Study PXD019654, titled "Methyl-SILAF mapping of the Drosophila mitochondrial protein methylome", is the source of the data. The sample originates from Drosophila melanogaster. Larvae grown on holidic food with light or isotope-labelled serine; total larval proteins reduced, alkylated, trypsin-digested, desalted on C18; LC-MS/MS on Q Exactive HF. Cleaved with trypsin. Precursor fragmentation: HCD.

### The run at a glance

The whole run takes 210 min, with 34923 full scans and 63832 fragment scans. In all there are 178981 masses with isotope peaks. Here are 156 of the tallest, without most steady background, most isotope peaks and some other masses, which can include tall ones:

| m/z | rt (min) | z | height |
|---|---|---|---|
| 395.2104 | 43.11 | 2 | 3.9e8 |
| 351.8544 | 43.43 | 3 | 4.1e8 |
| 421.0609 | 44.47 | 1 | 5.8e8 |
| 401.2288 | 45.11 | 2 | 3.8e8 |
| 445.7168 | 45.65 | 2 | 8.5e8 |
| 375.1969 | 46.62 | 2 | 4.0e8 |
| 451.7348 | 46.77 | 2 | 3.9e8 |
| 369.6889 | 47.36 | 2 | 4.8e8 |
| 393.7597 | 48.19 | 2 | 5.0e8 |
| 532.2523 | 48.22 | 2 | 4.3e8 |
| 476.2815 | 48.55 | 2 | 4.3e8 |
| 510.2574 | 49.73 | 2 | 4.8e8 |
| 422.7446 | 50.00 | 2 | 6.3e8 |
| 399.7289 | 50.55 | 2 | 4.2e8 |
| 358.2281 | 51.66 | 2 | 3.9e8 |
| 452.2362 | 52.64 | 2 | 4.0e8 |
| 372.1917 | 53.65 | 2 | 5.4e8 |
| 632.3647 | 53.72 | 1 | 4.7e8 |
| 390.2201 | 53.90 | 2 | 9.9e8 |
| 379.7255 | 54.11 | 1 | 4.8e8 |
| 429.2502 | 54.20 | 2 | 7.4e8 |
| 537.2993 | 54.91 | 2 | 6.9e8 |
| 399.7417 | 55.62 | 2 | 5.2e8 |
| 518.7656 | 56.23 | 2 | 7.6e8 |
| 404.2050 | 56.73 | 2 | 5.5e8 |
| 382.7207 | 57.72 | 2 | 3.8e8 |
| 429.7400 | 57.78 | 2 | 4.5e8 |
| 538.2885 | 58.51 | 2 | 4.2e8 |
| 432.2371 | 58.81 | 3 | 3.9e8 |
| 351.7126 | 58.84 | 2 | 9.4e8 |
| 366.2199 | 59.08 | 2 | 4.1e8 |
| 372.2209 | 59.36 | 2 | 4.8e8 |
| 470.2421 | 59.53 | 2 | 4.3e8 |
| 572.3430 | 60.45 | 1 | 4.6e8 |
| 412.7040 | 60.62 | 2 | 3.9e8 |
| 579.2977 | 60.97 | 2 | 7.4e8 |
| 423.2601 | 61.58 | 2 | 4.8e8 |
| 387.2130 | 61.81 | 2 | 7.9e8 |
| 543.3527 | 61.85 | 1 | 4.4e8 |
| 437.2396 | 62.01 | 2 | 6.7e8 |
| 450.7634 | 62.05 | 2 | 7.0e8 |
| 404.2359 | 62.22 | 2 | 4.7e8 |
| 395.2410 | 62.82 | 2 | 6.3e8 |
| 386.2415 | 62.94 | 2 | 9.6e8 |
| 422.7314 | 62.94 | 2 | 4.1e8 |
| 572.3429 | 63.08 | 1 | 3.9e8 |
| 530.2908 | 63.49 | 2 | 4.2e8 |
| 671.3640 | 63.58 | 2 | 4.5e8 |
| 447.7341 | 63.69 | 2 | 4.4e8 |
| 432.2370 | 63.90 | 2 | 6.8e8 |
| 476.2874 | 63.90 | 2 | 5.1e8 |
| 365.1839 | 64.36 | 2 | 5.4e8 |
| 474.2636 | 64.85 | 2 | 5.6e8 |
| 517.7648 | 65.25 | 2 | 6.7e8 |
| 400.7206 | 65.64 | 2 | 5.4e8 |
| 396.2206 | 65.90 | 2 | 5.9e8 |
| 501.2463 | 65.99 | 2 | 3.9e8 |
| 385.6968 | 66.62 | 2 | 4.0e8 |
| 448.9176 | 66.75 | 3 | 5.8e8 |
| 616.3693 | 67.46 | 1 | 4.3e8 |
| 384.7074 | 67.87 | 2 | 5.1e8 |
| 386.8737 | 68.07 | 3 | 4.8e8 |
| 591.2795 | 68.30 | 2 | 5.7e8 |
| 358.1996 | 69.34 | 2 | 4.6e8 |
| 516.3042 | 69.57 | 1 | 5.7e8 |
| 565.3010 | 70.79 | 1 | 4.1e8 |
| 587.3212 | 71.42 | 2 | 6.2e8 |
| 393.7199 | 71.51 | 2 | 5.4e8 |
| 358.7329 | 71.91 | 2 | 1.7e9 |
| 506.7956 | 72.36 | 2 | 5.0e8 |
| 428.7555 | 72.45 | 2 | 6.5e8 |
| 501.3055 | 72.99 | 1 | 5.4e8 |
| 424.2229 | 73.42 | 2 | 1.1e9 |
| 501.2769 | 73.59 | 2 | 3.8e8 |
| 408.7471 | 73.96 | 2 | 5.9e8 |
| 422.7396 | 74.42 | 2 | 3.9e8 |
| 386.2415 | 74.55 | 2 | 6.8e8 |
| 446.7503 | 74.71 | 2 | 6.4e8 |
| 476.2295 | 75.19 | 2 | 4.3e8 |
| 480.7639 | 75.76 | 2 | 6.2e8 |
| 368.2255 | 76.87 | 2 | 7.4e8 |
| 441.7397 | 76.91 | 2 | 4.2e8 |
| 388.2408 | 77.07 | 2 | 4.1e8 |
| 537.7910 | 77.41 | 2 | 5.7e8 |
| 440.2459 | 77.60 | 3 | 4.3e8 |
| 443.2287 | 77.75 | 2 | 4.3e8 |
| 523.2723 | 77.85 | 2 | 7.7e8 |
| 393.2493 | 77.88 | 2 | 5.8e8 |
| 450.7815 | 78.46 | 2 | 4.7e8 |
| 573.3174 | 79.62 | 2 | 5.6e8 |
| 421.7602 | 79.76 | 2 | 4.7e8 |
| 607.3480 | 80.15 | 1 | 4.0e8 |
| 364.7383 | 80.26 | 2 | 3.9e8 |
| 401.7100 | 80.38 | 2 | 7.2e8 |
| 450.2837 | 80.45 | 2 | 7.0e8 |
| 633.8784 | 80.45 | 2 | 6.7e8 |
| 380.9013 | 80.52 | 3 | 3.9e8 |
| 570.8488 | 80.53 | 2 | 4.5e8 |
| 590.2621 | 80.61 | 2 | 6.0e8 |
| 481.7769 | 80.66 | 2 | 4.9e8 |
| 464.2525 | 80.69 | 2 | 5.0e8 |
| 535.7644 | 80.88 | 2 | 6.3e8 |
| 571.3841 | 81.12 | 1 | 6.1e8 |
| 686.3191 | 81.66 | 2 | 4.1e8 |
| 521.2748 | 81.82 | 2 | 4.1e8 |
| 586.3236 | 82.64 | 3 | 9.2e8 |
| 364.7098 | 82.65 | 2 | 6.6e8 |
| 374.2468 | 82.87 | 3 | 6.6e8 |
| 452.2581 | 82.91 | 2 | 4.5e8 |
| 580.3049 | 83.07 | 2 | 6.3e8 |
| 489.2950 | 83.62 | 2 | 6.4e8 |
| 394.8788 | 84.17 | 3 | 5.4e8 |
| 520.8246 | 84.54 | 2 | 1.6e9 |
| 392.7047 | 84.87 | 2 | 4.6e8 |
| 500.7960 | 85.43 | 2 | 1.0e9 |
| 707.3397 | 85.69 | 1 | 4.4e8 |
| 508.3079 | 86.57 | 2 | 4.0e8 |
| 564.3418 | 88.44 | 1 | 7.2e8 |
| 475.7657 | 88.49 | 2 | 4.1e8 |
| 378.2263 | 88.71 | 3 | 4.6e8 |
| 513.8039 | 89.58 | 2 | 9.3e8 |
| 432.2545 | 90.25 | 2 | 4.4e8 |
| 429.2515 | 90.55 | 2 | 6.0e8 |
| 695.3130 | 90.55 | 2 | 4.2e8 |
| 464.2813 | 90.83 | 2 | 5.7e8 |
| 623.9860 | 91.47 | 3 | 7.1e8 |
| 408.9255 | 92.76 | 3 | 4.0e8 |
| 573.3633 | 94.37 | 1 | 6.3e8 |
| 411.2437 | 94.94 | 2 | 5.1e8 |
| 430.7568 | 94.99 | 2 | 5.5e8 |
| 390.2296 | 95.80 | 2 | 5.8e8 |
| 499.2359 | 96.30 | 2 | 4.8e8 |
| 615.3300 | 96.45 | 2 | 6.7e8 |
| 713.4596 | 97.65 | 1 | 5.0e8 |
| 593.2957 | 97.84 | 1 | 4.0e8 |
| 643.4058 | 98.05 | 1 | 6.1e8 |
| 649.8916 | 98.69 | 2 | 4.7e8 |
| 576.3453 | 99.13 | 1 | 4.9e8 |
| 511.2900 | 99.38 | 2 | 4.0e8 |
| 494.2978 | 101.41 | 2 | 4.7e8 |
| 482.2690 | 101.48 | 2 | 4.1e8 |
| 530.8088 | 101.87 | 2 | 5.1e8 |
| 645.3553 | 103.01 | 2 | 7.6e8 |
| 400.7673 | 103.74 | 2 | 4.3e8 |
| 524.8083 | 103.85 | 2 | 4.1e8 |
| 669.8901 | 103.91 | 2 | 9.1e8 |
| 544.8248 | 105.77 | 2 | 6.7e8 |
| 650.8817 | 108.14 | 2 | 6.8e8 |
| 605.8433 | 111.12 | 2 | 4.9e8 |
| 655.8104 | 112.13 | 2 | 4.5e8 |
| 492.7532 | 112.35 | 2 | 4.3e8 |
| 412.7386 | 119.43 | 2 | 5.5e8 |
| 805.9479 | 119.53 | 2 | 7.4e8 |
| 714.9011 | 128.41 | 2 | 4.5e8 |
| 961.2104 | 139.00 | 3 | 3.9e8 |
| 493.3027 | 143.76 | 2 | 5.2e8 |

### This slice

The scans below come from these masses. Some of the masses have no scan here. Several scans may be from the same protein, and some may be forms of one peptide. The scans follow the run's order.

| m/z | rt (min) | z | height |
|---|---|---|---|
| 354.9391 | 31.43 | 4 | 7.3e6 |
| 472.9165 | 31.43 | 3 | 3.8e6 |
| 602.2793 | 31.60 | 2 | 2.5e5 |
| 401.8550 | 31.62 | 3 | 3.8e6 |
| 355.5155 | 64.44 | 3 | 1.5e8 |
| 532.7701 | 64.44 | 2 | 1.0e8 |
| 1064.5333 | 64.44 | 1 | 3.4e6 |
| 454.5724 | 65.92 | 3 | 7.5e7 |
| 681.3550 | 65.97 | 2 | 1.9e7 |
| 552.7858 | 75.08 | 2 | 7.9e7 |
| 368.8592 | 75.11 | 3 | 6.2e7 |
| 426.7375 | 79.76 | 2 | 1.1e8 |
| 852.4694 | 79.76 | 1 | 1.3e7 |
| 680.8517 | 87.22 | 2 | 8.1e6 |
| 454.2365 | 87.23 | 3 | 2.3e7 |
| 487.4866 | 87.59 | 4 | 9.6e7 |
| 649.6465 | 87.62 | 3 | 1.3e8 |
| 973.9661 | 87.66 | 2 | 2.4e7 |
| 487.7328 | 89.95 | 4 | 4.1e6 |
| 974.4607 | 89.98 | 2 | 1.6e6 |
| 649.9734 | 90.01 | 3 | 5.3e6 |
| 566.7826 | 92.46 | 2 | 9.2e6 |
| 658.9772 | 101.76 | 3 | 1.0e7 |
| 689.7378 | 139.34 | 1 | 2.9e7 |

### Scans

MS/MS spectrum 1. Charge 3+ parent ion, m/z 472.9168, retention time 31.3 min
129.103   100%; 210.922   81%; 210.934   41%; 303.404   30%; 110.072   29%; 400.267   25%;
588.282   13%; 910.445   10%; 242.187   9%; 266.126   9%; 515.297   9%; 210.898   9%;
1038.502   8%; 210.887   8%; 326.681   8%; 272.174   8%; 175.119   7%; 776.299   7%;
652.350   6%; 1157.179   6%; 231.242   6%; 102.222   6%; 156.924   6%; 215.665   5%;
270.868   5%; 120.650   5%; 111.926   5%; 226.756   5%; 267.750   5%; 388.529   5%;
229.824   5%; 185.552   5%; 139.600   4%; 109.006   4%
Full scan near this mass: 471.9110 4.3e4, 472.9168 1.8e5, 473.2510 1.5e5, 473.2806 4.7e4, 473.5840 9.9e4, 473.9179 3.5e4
Likeliest peptide: LKHQEEHDKPR (near certain)
From: Levy, isoform A (levy, Q9W1N3)
Explained peaks: immonium H 110.072, y1 175.119, b2 242.187, y2 272.174, y5^2 326.681, y3 400.267, y4 515.297, y9^2 588.282, y5 652.350, y7 910.445, y8 1038.502

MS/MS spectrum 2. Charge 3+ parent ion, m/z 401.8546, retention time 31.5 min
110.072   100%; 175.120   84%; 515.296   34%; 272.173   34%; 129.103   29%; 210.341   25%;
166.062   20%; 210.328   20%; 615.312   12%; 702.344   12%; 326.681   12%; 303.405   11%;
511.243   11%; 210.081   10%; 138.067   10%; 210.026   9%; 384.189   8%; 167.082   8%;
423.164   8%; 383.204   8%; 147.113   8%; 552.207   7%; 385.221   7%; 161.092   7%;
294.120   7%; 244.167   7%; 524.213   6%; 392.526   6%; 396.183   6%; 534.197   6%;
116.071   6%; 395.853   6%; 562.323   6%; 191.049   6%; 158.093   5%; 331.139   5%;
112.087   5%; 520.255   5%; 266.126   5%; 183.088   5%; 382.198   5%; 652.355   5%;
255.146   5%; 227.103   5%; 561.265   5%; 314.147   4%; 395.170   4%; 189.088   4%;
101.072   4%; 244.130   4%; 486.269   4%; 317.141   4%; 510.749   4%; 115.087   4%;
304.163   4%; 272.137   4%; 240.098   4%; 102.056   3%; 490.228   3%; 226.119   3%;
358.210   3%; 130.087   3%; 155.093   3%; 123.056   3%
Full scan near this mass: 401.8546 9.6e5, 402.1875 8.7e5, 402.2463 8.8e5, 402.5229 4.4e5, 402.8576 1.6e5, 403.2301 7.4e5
Against scan 1, this peptide measures about 213.19 Da lighter. Shared peaks include that scan's y1, y2, y4, y5 and y5^2.
Likeliest peptide: [Formyl]-HQEEHDKPR (very likely)
From: Levy, isoform A (levy, Q9W1N3)
Explained peaks: immonium Q 101.072, immonium E 102.056, immonium H 110.072, immonium R-NH3 112.087, a1 138.067, y1-NH3 158.093, b1 166.062, y1 175.120, int DK 244.130, y2-NH3 255.146, a2 266.126, y2 272.173, b2 294.120, y5^2 326.681, y6-H2O^2 382.198, a3 395.170, precursor-H2O^3 395.853, precursor-NH3^3 396.183, b3 423.164, y8-H2O^2 510.749, y8-NH3^2 511.243, y4 515.296, a4 524.213, b4-H2O 534.197, b4 552.207, y5 652.355

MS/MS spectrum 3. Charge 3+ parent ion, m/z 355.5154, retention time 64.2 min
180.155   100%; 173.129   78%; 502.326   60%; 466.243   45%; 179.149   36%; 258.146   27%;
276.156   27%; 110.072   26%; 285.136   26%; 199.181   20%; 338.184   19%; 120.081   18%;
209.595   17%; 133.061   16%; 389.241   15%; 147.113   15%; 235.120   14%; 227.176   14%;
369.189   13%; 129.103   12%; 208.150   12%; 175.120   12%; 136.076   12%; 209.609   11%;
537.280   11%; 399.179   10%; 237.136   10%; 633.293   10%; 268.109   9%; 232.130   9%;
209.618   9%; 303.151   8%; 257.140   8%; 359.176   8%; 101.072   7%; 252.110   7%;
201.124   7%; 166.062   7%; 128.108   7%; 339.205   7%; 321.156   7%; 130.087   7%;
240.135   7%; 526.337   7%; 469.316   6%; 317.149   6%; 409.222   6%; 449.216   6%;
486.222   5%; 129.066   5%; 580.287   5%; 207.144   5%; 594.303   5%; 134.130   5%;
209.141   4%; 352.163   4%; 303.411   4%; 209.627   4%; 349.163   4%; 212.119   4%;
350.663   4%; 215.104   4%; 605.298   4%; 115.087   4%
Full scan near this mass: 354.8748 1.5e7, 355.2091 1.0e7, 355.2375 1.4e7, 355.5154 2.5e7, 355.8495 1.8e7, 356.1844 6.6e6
Likeliest peptide: SLFHNPHVN (near certain)
From: Levy, isoform A (levy, Q9W1N3)
Explained peaks: immonium H 110.072, immonium F 120.081, y1 133.061, a2 173.129, b2 201.124, y2-NH3 215.104, y2 232.130, int HNP 349.163, y6-NH3^2 350.663, y3-NH3 352.163, y6^2 359.176, y3 369.189, int FHN 399.179, y4-NH3 449.216, y4 466.243, int HNPH 486.222, y5 580.287

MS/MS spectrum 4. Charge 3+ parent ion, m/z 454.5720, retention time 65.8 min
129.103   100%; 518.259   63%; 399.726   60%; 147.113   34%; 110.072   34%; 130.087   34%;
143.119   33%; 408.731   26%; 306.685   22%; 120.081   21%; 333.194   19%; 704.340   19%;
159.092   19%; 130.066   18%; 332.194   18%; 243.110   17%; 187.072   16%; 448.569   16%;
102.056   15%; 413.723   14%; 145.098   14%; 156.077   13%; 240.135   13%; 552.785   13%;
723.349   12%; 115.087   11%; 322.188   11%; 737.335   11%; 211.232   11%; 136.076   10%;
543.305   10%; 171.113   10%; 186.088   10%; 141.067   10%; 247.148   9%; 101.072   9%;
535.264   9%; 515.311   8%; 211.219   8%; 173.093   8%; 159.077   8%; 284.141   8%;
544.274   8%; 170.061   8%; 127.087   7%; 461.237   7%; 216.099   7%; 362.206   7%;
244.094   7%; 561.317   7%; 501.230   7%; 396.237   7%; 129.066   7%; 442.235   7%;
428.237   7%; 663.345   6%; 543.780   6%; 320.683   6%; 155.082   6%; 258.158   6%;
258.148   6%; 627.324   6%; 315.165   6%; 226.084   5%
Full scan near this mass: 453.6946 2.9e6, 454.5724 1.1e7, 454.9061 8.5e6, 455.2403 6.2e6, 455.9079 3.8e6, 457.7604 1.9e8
Likeliest peptide: EKRFPWGEGQK (near certain)
From: Levy, isoform A (levy, Q9W1N3)
Explained peaks: immonium Q 101.072, a1 102.056, immonium F 120.081, y1-H2O 129.103, y1-NH3 130.087, y1 147.113, immonium W 159.092, int GEG-H2O 226.084, b2-H2O 240.135, int GEG 244.094, b2 258.148, y3-NH3 315.165, b5-H2O^2 320.683, y3 332.194, b3-H2O 396.237, b6-H2O^2 413.723, b7-H2O^2 442.235, precursor-H2O^3 448.569, y4 461.237, y5-NH3 501.230, y5 518.259, b9-H2O^2 535.264, b4-H2O 543.305, y9-H2O^2 543.780, b9^2 544.274, y9^2 552.785, b4 561.317, y6 704.340

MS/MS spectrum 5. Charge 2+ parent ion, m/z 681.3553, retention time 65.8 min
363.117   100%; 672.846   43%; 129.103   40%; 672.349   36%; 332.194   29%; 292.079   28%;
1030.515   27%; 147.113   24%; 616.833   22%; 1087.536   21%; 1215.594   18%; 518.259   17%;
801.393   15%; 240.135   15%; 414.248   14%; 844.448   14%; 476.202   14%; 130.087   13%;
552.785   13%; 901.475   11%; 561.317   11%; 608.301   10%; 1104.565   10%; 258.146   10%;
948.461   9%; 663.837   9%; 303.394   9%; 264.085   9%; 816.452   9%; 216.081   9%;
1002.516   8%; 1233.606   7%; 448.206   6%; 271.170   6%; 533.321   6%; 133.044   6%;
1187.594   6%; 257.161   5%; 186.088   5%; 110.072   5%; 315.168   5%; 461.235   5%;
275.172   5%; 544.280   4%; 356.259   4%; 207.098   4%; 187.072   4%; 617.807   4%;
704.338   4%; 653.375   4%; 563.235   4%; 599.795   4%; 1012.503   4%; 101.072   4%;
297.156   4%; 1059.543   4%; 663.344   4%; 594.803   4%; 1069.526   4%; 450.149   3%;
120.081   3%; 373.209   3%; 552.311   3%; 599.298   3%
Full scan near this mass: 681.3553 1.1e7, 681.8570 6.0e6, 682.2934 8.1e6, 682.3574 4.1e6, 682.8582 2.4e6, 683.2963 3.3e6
The same neutral mass as scan 4, in a different charge state and at about the same time. Shared peaks include that scan's b2, b4, y1, y3, y4, y5, y6 and y9^2.
Likeliest peptide: EKRFPWGEGQK (near certain)
From: Levy, isoform A (levy, Q9W1N3)
Explained peaks: immonium Q 101.072, immonium F 120.081, y1-H2O 129.103, y1-NH3 130.087, y1 147.113, int GQ 186.088, int GE 187.072, b2-H2O 240.135, y2-H2O 257.161, b2 258.146, y2 275.172, y3-NH3 315.168, y3 332.194, b3 414.248, y4 461.235, y5 518.259, a4 533.321, y9^2 552.785, b4 561.317, b10-H2O^2 599.298, b10-H2O^2 iso1 599.795, b10^2 608.301, y10^2 616.833, precursor-H2O^2 672.349, precursor-NH3^2 672.846, y6 704.338, y7 801.393, a6 816.452, b6 844.448, b7 901.475, y8 948.461, a8 1002.516, b8-H2O 1012.503, b8 1030.515, a9 1059.543, b9-H2O 1069.526, b9 1087.536, y9 1104.565, a10 1187.594, b10 1215.594

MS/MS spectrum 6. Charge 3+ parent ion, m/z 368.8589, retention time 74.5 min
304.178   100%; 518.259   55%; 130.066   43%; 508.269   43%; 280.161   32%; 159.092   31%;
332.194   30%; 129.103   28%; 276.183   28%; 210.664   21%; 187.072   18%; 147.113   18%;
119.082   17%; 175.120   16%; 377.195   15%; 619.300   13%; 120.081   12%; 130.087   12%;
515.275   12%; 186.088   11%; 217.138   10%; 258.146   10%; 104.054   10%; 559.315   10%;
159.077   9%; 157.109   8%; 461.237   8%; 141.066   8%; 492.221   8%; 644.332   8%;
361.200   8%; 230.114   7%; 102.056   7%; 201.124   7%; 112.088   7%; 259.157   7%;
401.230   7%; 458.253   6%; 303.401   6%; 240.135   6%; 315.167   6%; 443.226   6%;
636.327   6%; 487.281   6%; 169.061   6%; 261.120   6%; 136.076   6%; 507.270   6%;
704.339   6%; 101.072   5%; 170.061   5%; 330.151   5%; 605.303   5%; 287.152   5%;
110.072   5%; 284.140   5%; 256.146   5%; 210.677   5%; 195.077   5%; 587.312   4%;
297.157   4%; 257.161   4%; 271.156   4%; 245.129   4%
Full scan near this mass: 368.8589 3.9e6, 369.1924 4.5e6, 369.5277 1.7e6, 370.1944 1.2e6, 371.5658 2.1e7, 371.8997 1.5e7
Compared with scan 4, this peptide measures about 257.14 Da lighter. Shared peaks include scan 4's y1, y3, y4, y5 and y6. Shifted by that mass: scan 4's b4 to 304.178 (b2 here).
Likeliest peptide: RFPWGEGQK (near certain)
From: Levy, isoform A (levy, Q9W1N3)
Explained peaks: immonium Q 101.072, immonium E 102.056, immonium R-NH3 112.088, immonium F 120.081, y1-H2O 129.103, y1-NH3 130.087, y1 147.113, int GE-CO 159.077, immonium W 159.092, int GE-H2O 169.061, int GQ 186.088, int GE 187.072, int FP 245.129, int PW-CO 256.146, y2-H2O 257.161, y2-NH3 258.146, a2 276.183, int PW 284.140, b2-NH3 287.152, b2 304.178, y3-NH3 315.167, y3 332.194, b3 401.230, y4-H2O 443.226, y4 461.237, y5 518.259, a4 559.315, b4 587.312, b5 644.332, y6 704.339

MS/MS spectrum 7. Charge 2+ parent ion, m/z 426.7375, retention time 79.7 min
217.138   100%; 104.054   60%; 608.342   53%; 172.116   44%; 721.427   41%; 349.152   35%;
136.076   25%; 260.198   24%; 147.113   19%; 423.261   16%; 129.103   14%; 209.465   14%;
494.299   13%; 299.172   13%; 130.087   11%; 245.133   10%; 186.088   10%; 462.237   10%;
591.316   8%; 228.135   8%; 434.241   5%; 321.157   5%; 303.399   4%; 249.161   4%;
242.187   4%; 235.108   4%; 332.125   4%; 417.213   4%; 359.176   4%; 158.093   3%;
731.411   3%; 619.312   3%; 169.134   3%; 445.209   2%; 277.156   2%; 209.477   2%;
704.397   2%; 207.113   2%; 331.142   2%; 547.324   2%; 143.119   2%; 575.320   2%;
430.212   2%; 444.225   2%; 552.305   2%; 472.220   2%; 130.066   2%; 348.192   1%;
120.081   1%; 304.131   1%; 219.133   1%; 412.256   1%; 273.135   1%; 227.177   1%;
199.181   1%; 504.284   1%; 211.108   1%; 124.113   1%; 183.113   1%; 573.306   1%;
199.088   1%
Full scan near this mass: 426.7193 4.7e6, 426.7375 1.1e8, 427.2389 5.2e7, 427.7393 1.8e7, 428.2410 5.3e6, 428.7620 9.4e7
Likeliest peptide: MLNAYLK (near certain)
From: Levy, isoform A (levy, Q9W1N3)
Explained peaks: immonium M 104.054, y1-H2O 129.103, y1-NH3 130.087, immonium Y 136.076, y1 147.113, int NA-CO 158.093, int NA 186.088, int AY-CO 207.113, a2 217.138, int LN 228.135, int AY 235.108, y2-H2O 242.187, b2 245.133, int YL-CO 249.161, y2 260.198, int YL 277.156, int LNA 299.172, int AYL 348.192, int NAY 349.152, b3 359.176, y3 423.261, b4 430.212, int LNAY 462.237, y4 494.299, y5-NH3 591.316, y5 608.342, y6-NH3 704.397, y6 721.427

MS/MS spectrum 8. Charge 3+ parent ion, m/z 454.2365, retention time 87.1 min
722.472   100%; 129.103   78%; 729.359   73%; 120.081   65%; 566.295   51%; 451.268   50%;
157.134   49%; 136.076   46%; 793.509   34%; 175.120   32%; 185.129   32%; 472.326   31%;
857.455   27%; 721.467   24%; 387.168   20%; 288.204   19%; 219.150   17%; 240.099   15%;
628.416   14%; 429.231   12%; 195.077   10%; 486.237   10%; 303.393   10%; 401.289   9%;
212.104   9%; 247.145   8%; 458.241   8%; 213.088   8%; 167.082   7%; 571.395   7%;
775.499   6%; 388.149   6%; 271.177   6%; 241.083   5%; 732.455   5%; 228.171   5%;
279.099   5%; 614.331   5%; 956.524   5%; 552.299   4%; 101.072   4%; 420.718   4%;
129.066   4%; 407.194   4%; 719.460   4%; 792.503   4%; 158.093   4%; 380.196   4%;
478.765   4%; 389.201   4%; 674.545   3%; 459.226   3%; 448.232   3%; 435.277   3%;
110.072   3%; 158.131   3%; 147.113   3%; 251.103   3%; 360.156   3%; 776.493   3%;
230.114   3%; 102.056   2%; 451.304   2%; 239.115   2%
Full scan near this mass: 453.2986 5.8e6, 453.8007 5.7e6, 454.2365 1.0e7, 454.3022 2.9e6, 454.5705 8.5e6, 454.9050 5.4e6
Likeliest peptide: QEFVKYDYLR (near certain)
From: Levy, isoform A (levy, Q9W1N3)
Explained peaks: a1 101.072, immonium E 102.056, immonium F 120.081, immonium Y 136.076, y1-NH3 158.093, y1 175.120, int FV-CO 219.150, int VK 228.171, a2 230.114, b2-H2O 240.099, b2-NH3 241.083, int FV 247.145, int YD-CO 251.103, y2-NH3 271.177, int YD 279.099, y2 288.204, b3-H2O 387.168, b3-NH3 388.149, b6-H2O^2 389.201, int KYD 407.194, y6-NH3^2 420.718, y6^2 429.231, precursor-H2O^3 448.232, y3 451.268, y7^2 478.765, b4-H2O 486.237, y8^2 552.299, y4 566.295, b5-H2O 614.331, y5 729.359, y6 857.455, y7 956.524

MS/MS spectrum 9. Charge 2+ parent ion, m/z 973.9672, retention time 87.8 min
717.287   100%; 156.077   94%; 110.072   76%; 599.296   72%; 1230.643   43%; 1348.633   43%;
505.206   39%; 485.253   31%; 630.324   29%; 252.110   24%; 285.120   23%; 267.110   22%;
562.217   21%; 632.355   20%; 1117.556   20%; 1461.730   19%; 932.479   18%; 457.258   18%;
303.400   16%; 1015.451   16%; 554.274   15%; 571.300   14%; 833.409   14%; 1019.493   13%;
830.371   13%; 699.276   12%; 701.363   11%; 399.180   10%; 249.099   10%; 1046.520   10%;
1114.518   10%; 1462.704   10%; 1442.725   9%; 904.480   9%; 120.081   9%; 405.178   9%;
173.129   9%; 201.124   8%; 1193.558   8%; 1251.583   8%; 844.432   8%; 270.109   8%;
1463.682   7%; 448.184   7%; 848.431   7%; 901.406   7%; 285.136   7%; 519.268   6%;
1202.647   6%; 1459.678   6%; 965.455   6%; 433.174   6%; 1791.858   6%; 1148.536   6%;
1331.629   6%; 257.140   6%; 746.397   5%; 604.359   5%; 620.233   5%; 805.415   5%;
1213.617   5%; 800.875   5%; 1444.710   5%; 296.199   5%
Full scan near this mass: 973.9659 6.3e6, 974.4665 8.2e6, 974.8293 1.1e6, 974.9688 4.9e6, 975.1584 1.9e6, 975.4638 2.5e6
Relative to scan 3, this peptide measures about 882.40 Da heavier. Recurring here: that scan's b2. Moved by the same mass: that scan's y1 to 1015.451 (y9 here), y2 to 1114.518 (y10 here), y3 to 1251.583 (y11 here), y4 to 1348.633 (y12 here).
Likeliest peptide: SLFHNPHVNALPDGYEH (near certain)
From: Levy, isoform A (levy, Q9W1N3)
Explained peaks: immonium H 110.072, immonium F 120.081, y1 156.077, a2 173.129, b2 201.124, int HN 252.110, int FH-CO 257.140, y2-H2O 267.110, int PDG 270.109, y2 285.120, int FH 285.136, int FHN 399.180, int PDGY 433.174, y3 448.184, a4 457.258, b4 485.253, y4 505.206, int PHVNA 519.268, int PDGYE 562.217, a5 571.300, b5 599.296, y5 620.233, int PHVNAL 632.355, y6-H2O 699.276, y6 717.287, a7 805.415, y7 830.371, b7 833.409, y8 901.406, a8 904.480, b8 932.479, precursor-NH3^2 965.455, y9 1015.451, b9 1046.520, y10 1114.518, b10 1117.556, a11 1202.647, b11-NH3 1213.617, b11 1230.643, y11 1251.583, y12 1348.633, b13 1442.725, b16 1791.858

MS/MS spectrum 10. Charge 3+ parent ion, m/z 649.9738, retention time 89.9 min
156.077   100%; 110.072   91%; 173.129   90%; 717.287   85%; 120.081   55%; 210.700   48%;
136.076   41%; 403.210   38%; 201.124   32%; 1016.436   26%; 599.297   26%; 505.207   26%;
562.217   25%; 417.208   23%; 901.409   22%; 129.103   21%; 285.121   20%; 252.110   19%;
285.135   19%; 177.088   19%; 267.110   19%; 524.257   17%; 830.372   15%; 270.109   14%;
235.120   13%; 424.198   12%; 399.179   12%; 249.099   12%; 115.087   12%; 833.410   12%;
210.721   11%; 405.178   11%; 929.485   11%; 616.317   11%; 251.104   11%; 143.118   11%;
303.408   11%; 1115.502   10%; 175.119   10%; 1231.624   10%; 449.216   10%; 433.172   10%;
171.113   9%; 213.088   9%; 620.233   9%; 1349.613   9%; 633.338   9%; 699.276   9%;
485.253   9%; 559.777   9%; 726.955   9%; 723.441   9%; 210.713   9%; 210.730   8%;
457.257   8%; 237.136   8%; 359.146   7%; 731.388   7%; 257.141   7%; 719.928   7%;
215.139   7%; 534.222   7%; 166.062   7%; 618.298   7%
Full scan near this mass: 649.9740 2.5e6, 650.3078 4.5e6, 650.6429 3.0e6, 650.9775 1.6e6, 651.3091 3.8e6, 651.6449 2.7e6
Against scan 9, this peptide measures about 0.98 Da heavier. Shared peaks include scan 9's b7, y1, y2, y4, y5, y6, y7 and y8. Shifted by that mass: scan 9's b11 to 1231.624, y9 to 1016.436, y10 to 1115.502, y12 to 1349.613.
Likeliest peptide: SLFHNPHVN[Deamidated]ALPDGYEH (near certain)
From: Levy, isoform A (levy, Q9W1N3)
Explained peaks: immonium H 110.072, immonium F 120.081, immonium Y 136.076, y1 156.077, a2 173.129, b2 201.124, int PD 213.088, int PH 235.120, int HV 237.136, int HN 252.110, int FH-CO 257.141, y2-H2O 267.110, int PDG 270.109, y2 285.121, int FH 285.135, y6^2 359.146, int FHN 399.179, b7^2 417.208, int PDGY 433.172, int PHVN[Deamidated] 449.216, a4 457.257, b4 485.253, y4 505.207, b9^2 524.257, b10^2 559.777, int PDGYE 562.217, b5 599.297, b11^2 616.317, y5 620.233, int PHVN[Deamidated]AL 633.338, y6-H2O 699.276, y6 717.287, y7 830.372, b7 833.410, y8 901.409, y9 1016.436, y10 1115.502, b11 1231.624, y12 1349.613

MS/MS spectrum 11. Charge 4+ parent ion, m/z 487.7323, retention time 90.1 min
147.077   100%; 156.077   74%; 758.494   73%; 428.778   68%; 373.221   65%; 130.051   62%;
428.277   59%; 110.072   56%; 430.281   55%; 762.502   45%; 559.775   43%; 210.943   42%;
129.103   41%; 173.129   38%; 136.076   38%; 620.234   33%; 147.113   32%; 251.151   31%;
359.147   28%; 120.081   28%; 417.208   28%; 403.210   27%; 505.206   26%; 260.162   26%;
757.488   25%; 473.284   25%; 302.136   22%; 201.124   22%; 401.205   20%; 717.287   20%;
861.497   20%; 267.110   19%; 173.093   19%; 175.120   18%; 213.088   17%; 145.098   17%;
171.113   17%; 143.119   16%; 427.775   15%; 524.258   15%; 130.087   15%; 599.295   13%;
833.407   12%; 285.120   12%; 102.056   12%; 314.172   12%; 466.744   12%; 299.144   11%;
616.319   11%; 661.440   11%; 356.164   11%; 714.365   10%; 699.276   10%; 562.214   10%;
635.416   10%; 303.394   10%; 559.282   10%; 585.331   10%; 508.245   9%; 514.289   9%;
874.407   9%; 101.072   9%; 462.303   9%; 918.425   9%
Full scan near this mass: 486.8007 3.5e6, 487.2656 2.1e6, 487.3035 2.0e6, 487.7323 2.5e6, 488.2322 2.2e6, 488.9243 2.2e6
Same neutral mass as scan 10, at another charge and at about the same time. The peaks in common include that scan's b10^2, b11^2, y1, y2, y4, y5, y6 and y6^2.
Likeliest peptide: SLFHNPHVN[Deamidated]ALPDGYEH (near certain)
From: Levy, isoform A (levy, Q9W1N3)
Explained peaks: immonium E 102.056, immonium H 110.072, immonium F 120.081, immonium Y 136.076, y1 156.077, a2 173.129, b2 201.124, y2-H2O 267.110, y2 285.120, y6^2 359.147, b7^2 417.208, b8^2 466.744, y4 505.206, b9^2 524.258, b10^2 559.775, int PDGYE 562.214, b5 599.295, b11^2 616.319, y5 620.234, y6-H2O 699.276, y6 717.287, b7 833.407, y15^2 874.407

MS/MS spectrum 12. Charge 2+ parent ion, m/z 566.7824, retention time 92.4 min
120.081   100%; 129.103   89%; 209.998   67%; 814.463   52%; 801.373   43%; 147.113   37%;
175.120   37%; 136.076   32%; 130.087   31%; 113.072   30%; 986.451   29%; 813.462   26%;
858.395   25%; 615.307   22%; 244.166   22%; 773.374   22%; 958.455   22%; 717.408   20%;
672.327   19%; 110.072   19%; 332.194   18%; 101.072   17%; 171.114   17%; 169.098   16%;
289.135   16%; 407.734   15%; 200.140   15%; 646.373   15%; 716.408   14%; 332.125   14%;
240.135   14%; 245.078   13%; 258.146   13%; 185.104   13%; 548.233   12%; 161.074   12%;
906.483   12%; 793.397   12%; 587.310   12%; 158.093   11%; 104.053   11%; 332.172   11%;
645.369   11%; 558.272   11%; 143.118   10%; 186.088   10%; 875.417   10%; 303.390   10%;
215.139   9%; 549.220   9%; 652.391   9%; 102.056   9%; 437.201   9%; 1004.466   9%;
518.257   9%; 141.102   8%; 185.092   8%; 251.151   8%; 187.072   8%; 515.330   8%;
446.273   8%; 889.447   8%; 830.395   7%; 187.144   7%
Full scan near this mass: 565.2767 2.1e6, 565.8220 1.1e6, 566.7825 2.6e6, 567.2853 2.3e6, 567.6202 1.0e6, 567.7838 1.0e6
Against scan 6, this peptide measures about 28.00 Da heavier. The peaks in common include scan 6's y1, y3 and y5. Shifted by that mass: that scan's b2 to 332.172, b4 to 615.307, b5 to 672.327.
Likeliest peptide: [Formyl]-RFPWGEGQK (likely)
From: Levy, isoform A (levy, Q9W1N3), if the peptide is right
Explained peaks: immonium Q 101.072, immonium E 102.056, immonium F 120.081, y1-H2O 129.103, y1-NH3 130.087, y1 147.113, b1 185.104, y2-NH3 258.146, b2 332.172, y3 332.194, y5 518.257, precursor-NH3^2 558.272, a4 587.310, b4 615.307, b5 672.327, a6 773.374, b6 801.373, a7 830.395, b7 858.395, a8 958.455, b8 986.451

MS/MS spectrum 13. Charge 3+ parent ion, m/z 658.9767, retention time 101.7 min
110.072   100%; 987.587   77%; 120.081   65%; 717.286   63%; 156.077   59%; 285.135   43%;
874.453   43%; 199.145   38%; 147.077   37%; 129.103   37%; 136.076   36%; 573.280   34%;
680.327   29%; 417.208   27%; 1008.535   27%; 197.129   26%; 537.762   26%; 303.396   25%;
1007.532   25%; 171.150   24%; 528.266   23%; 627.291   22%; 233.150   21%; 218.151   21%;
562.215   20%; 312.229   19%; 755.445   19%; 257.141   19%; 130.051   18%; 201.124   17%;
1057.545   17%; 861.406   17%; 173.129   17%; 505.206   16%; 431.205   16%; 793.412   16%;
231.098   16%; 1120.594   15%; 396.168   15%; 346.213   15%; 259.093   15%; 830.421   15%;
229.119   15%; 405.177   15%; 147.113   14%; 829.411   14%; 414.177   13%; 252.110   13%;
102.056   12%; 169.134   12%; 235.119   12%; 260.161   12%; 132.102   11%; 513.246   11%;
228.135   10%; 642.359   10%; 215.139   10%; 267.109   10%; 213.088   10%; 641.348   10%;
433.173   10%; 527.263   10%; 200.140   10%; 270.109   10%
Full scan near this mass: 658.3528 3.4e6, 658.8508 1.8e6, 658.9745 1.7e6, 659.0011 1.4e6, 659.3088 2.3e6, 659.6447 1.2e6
Against scan 9, this peptide measures about 27.99 Da heavier. Shared peaks include scan 9's y1, y4 and y6. Shifted by that mass: scan 9's b2 to 229.119, b4 to 513.246, b5 to 627.291, b7 to 861.406.
Likeliest peptide: [Formyl]-SLFHNPHVNALPDGYEH (likely); S[Formyl]LFHNPHVNALPDGYEH (long shot)
Too few site-determining ions to place the modification firmly.
From: Levy, isoform A (levy, Q9W1N3)
Explained peaks for the first candidate: immonium E 102.056, immonium H 110.072, immonium F 120.081, immonium Y 136.076, y1 156.077, a2 201.124, b2 229.119, y2-H2O 267.109, int PDG 270.109, b7^2 431.205, int PDGY 433.173, y4 505.206, b4 513.246, b9^2 537.762, int PDGYE 562.215, b10^2 573.280, b5 627.291, y6 717.286, b7 861.406

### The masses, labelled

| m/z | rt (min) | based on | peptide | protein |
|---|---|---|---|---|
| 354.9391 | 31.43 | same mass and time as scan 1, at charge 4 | LKHQEEHDKPR | levy |
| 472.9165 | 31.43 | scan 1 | LKHQEEHDKPR | levy |
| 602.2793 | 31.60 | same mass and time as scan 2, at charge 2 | [Formyl]-HQEEHDKPR | levy |
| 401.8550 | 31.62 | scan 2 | [Formyl]-HQEEHDKPR | levy |
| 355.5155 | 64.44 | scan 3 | SLFHNPHVN | levy |
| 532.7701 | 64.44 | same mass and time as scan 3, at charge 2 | SLFHNPHVN | levy |
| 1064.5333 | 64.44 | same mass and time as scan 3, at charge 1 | SLFHNPHVN | levy |
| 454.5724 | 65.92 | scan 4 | EKRFPWGEGQK | levy |
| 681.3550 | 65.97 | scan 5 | EKRFPWGEGQK | levy |
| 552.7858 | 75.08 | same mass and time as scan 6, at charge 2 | RFPWGEGQK | levy |
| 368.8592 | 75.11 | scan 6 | RFPWGEGQK | levy |
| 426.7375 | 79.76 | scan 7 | MLNAYLK | levy |
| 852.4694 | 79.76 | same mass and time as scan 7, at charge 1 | MLNAYLK | levy |
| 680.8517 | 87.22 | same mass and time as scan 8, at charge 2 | QEFVKYDYLR | levy |
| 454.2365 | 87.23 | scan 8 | QEFVKYDYLR | levy |
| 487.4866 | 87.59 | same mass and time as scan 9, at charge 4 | SLFHNPHVNALPDGYEH | levy |
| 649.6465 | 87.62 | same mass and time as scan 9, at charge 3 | SLFHNPHVNALPDGYEH | levy |
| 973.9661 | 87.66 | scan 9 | SLFHNPHVNALPDGYEH | levy |
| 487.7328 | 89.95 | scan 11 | SLFHNPHVN[Deamidated]ALPDGYEH | levy |
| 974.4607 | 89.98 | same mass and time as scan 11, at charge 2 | SLFHNPHVN[Deamidated]ALPDGYEH | levy |
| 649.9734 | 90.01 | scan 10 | SLFHNPHVN[Deamidated]ALPDGYEH | levy |
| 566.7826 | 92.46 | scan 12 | [Formyl]-RFPWGEGQK (uncertain) | levy, if the peptide is right |
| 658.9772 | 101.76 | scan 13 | [Formyl]-SLFHNPHVNALPDGYEH (site uncertain) | levy |
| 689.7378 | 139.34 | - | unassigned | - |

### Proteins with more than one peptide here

- Scans 1, 2, 3, 4, 5, 6, 7, 8, 9, 10, 11 and 13: 8 peptides of Levy, isoform A (levy, Q9W1N3). These scans cover residues 54-79 and 82-109 of its 109 residues. Scan 12 may belong here too.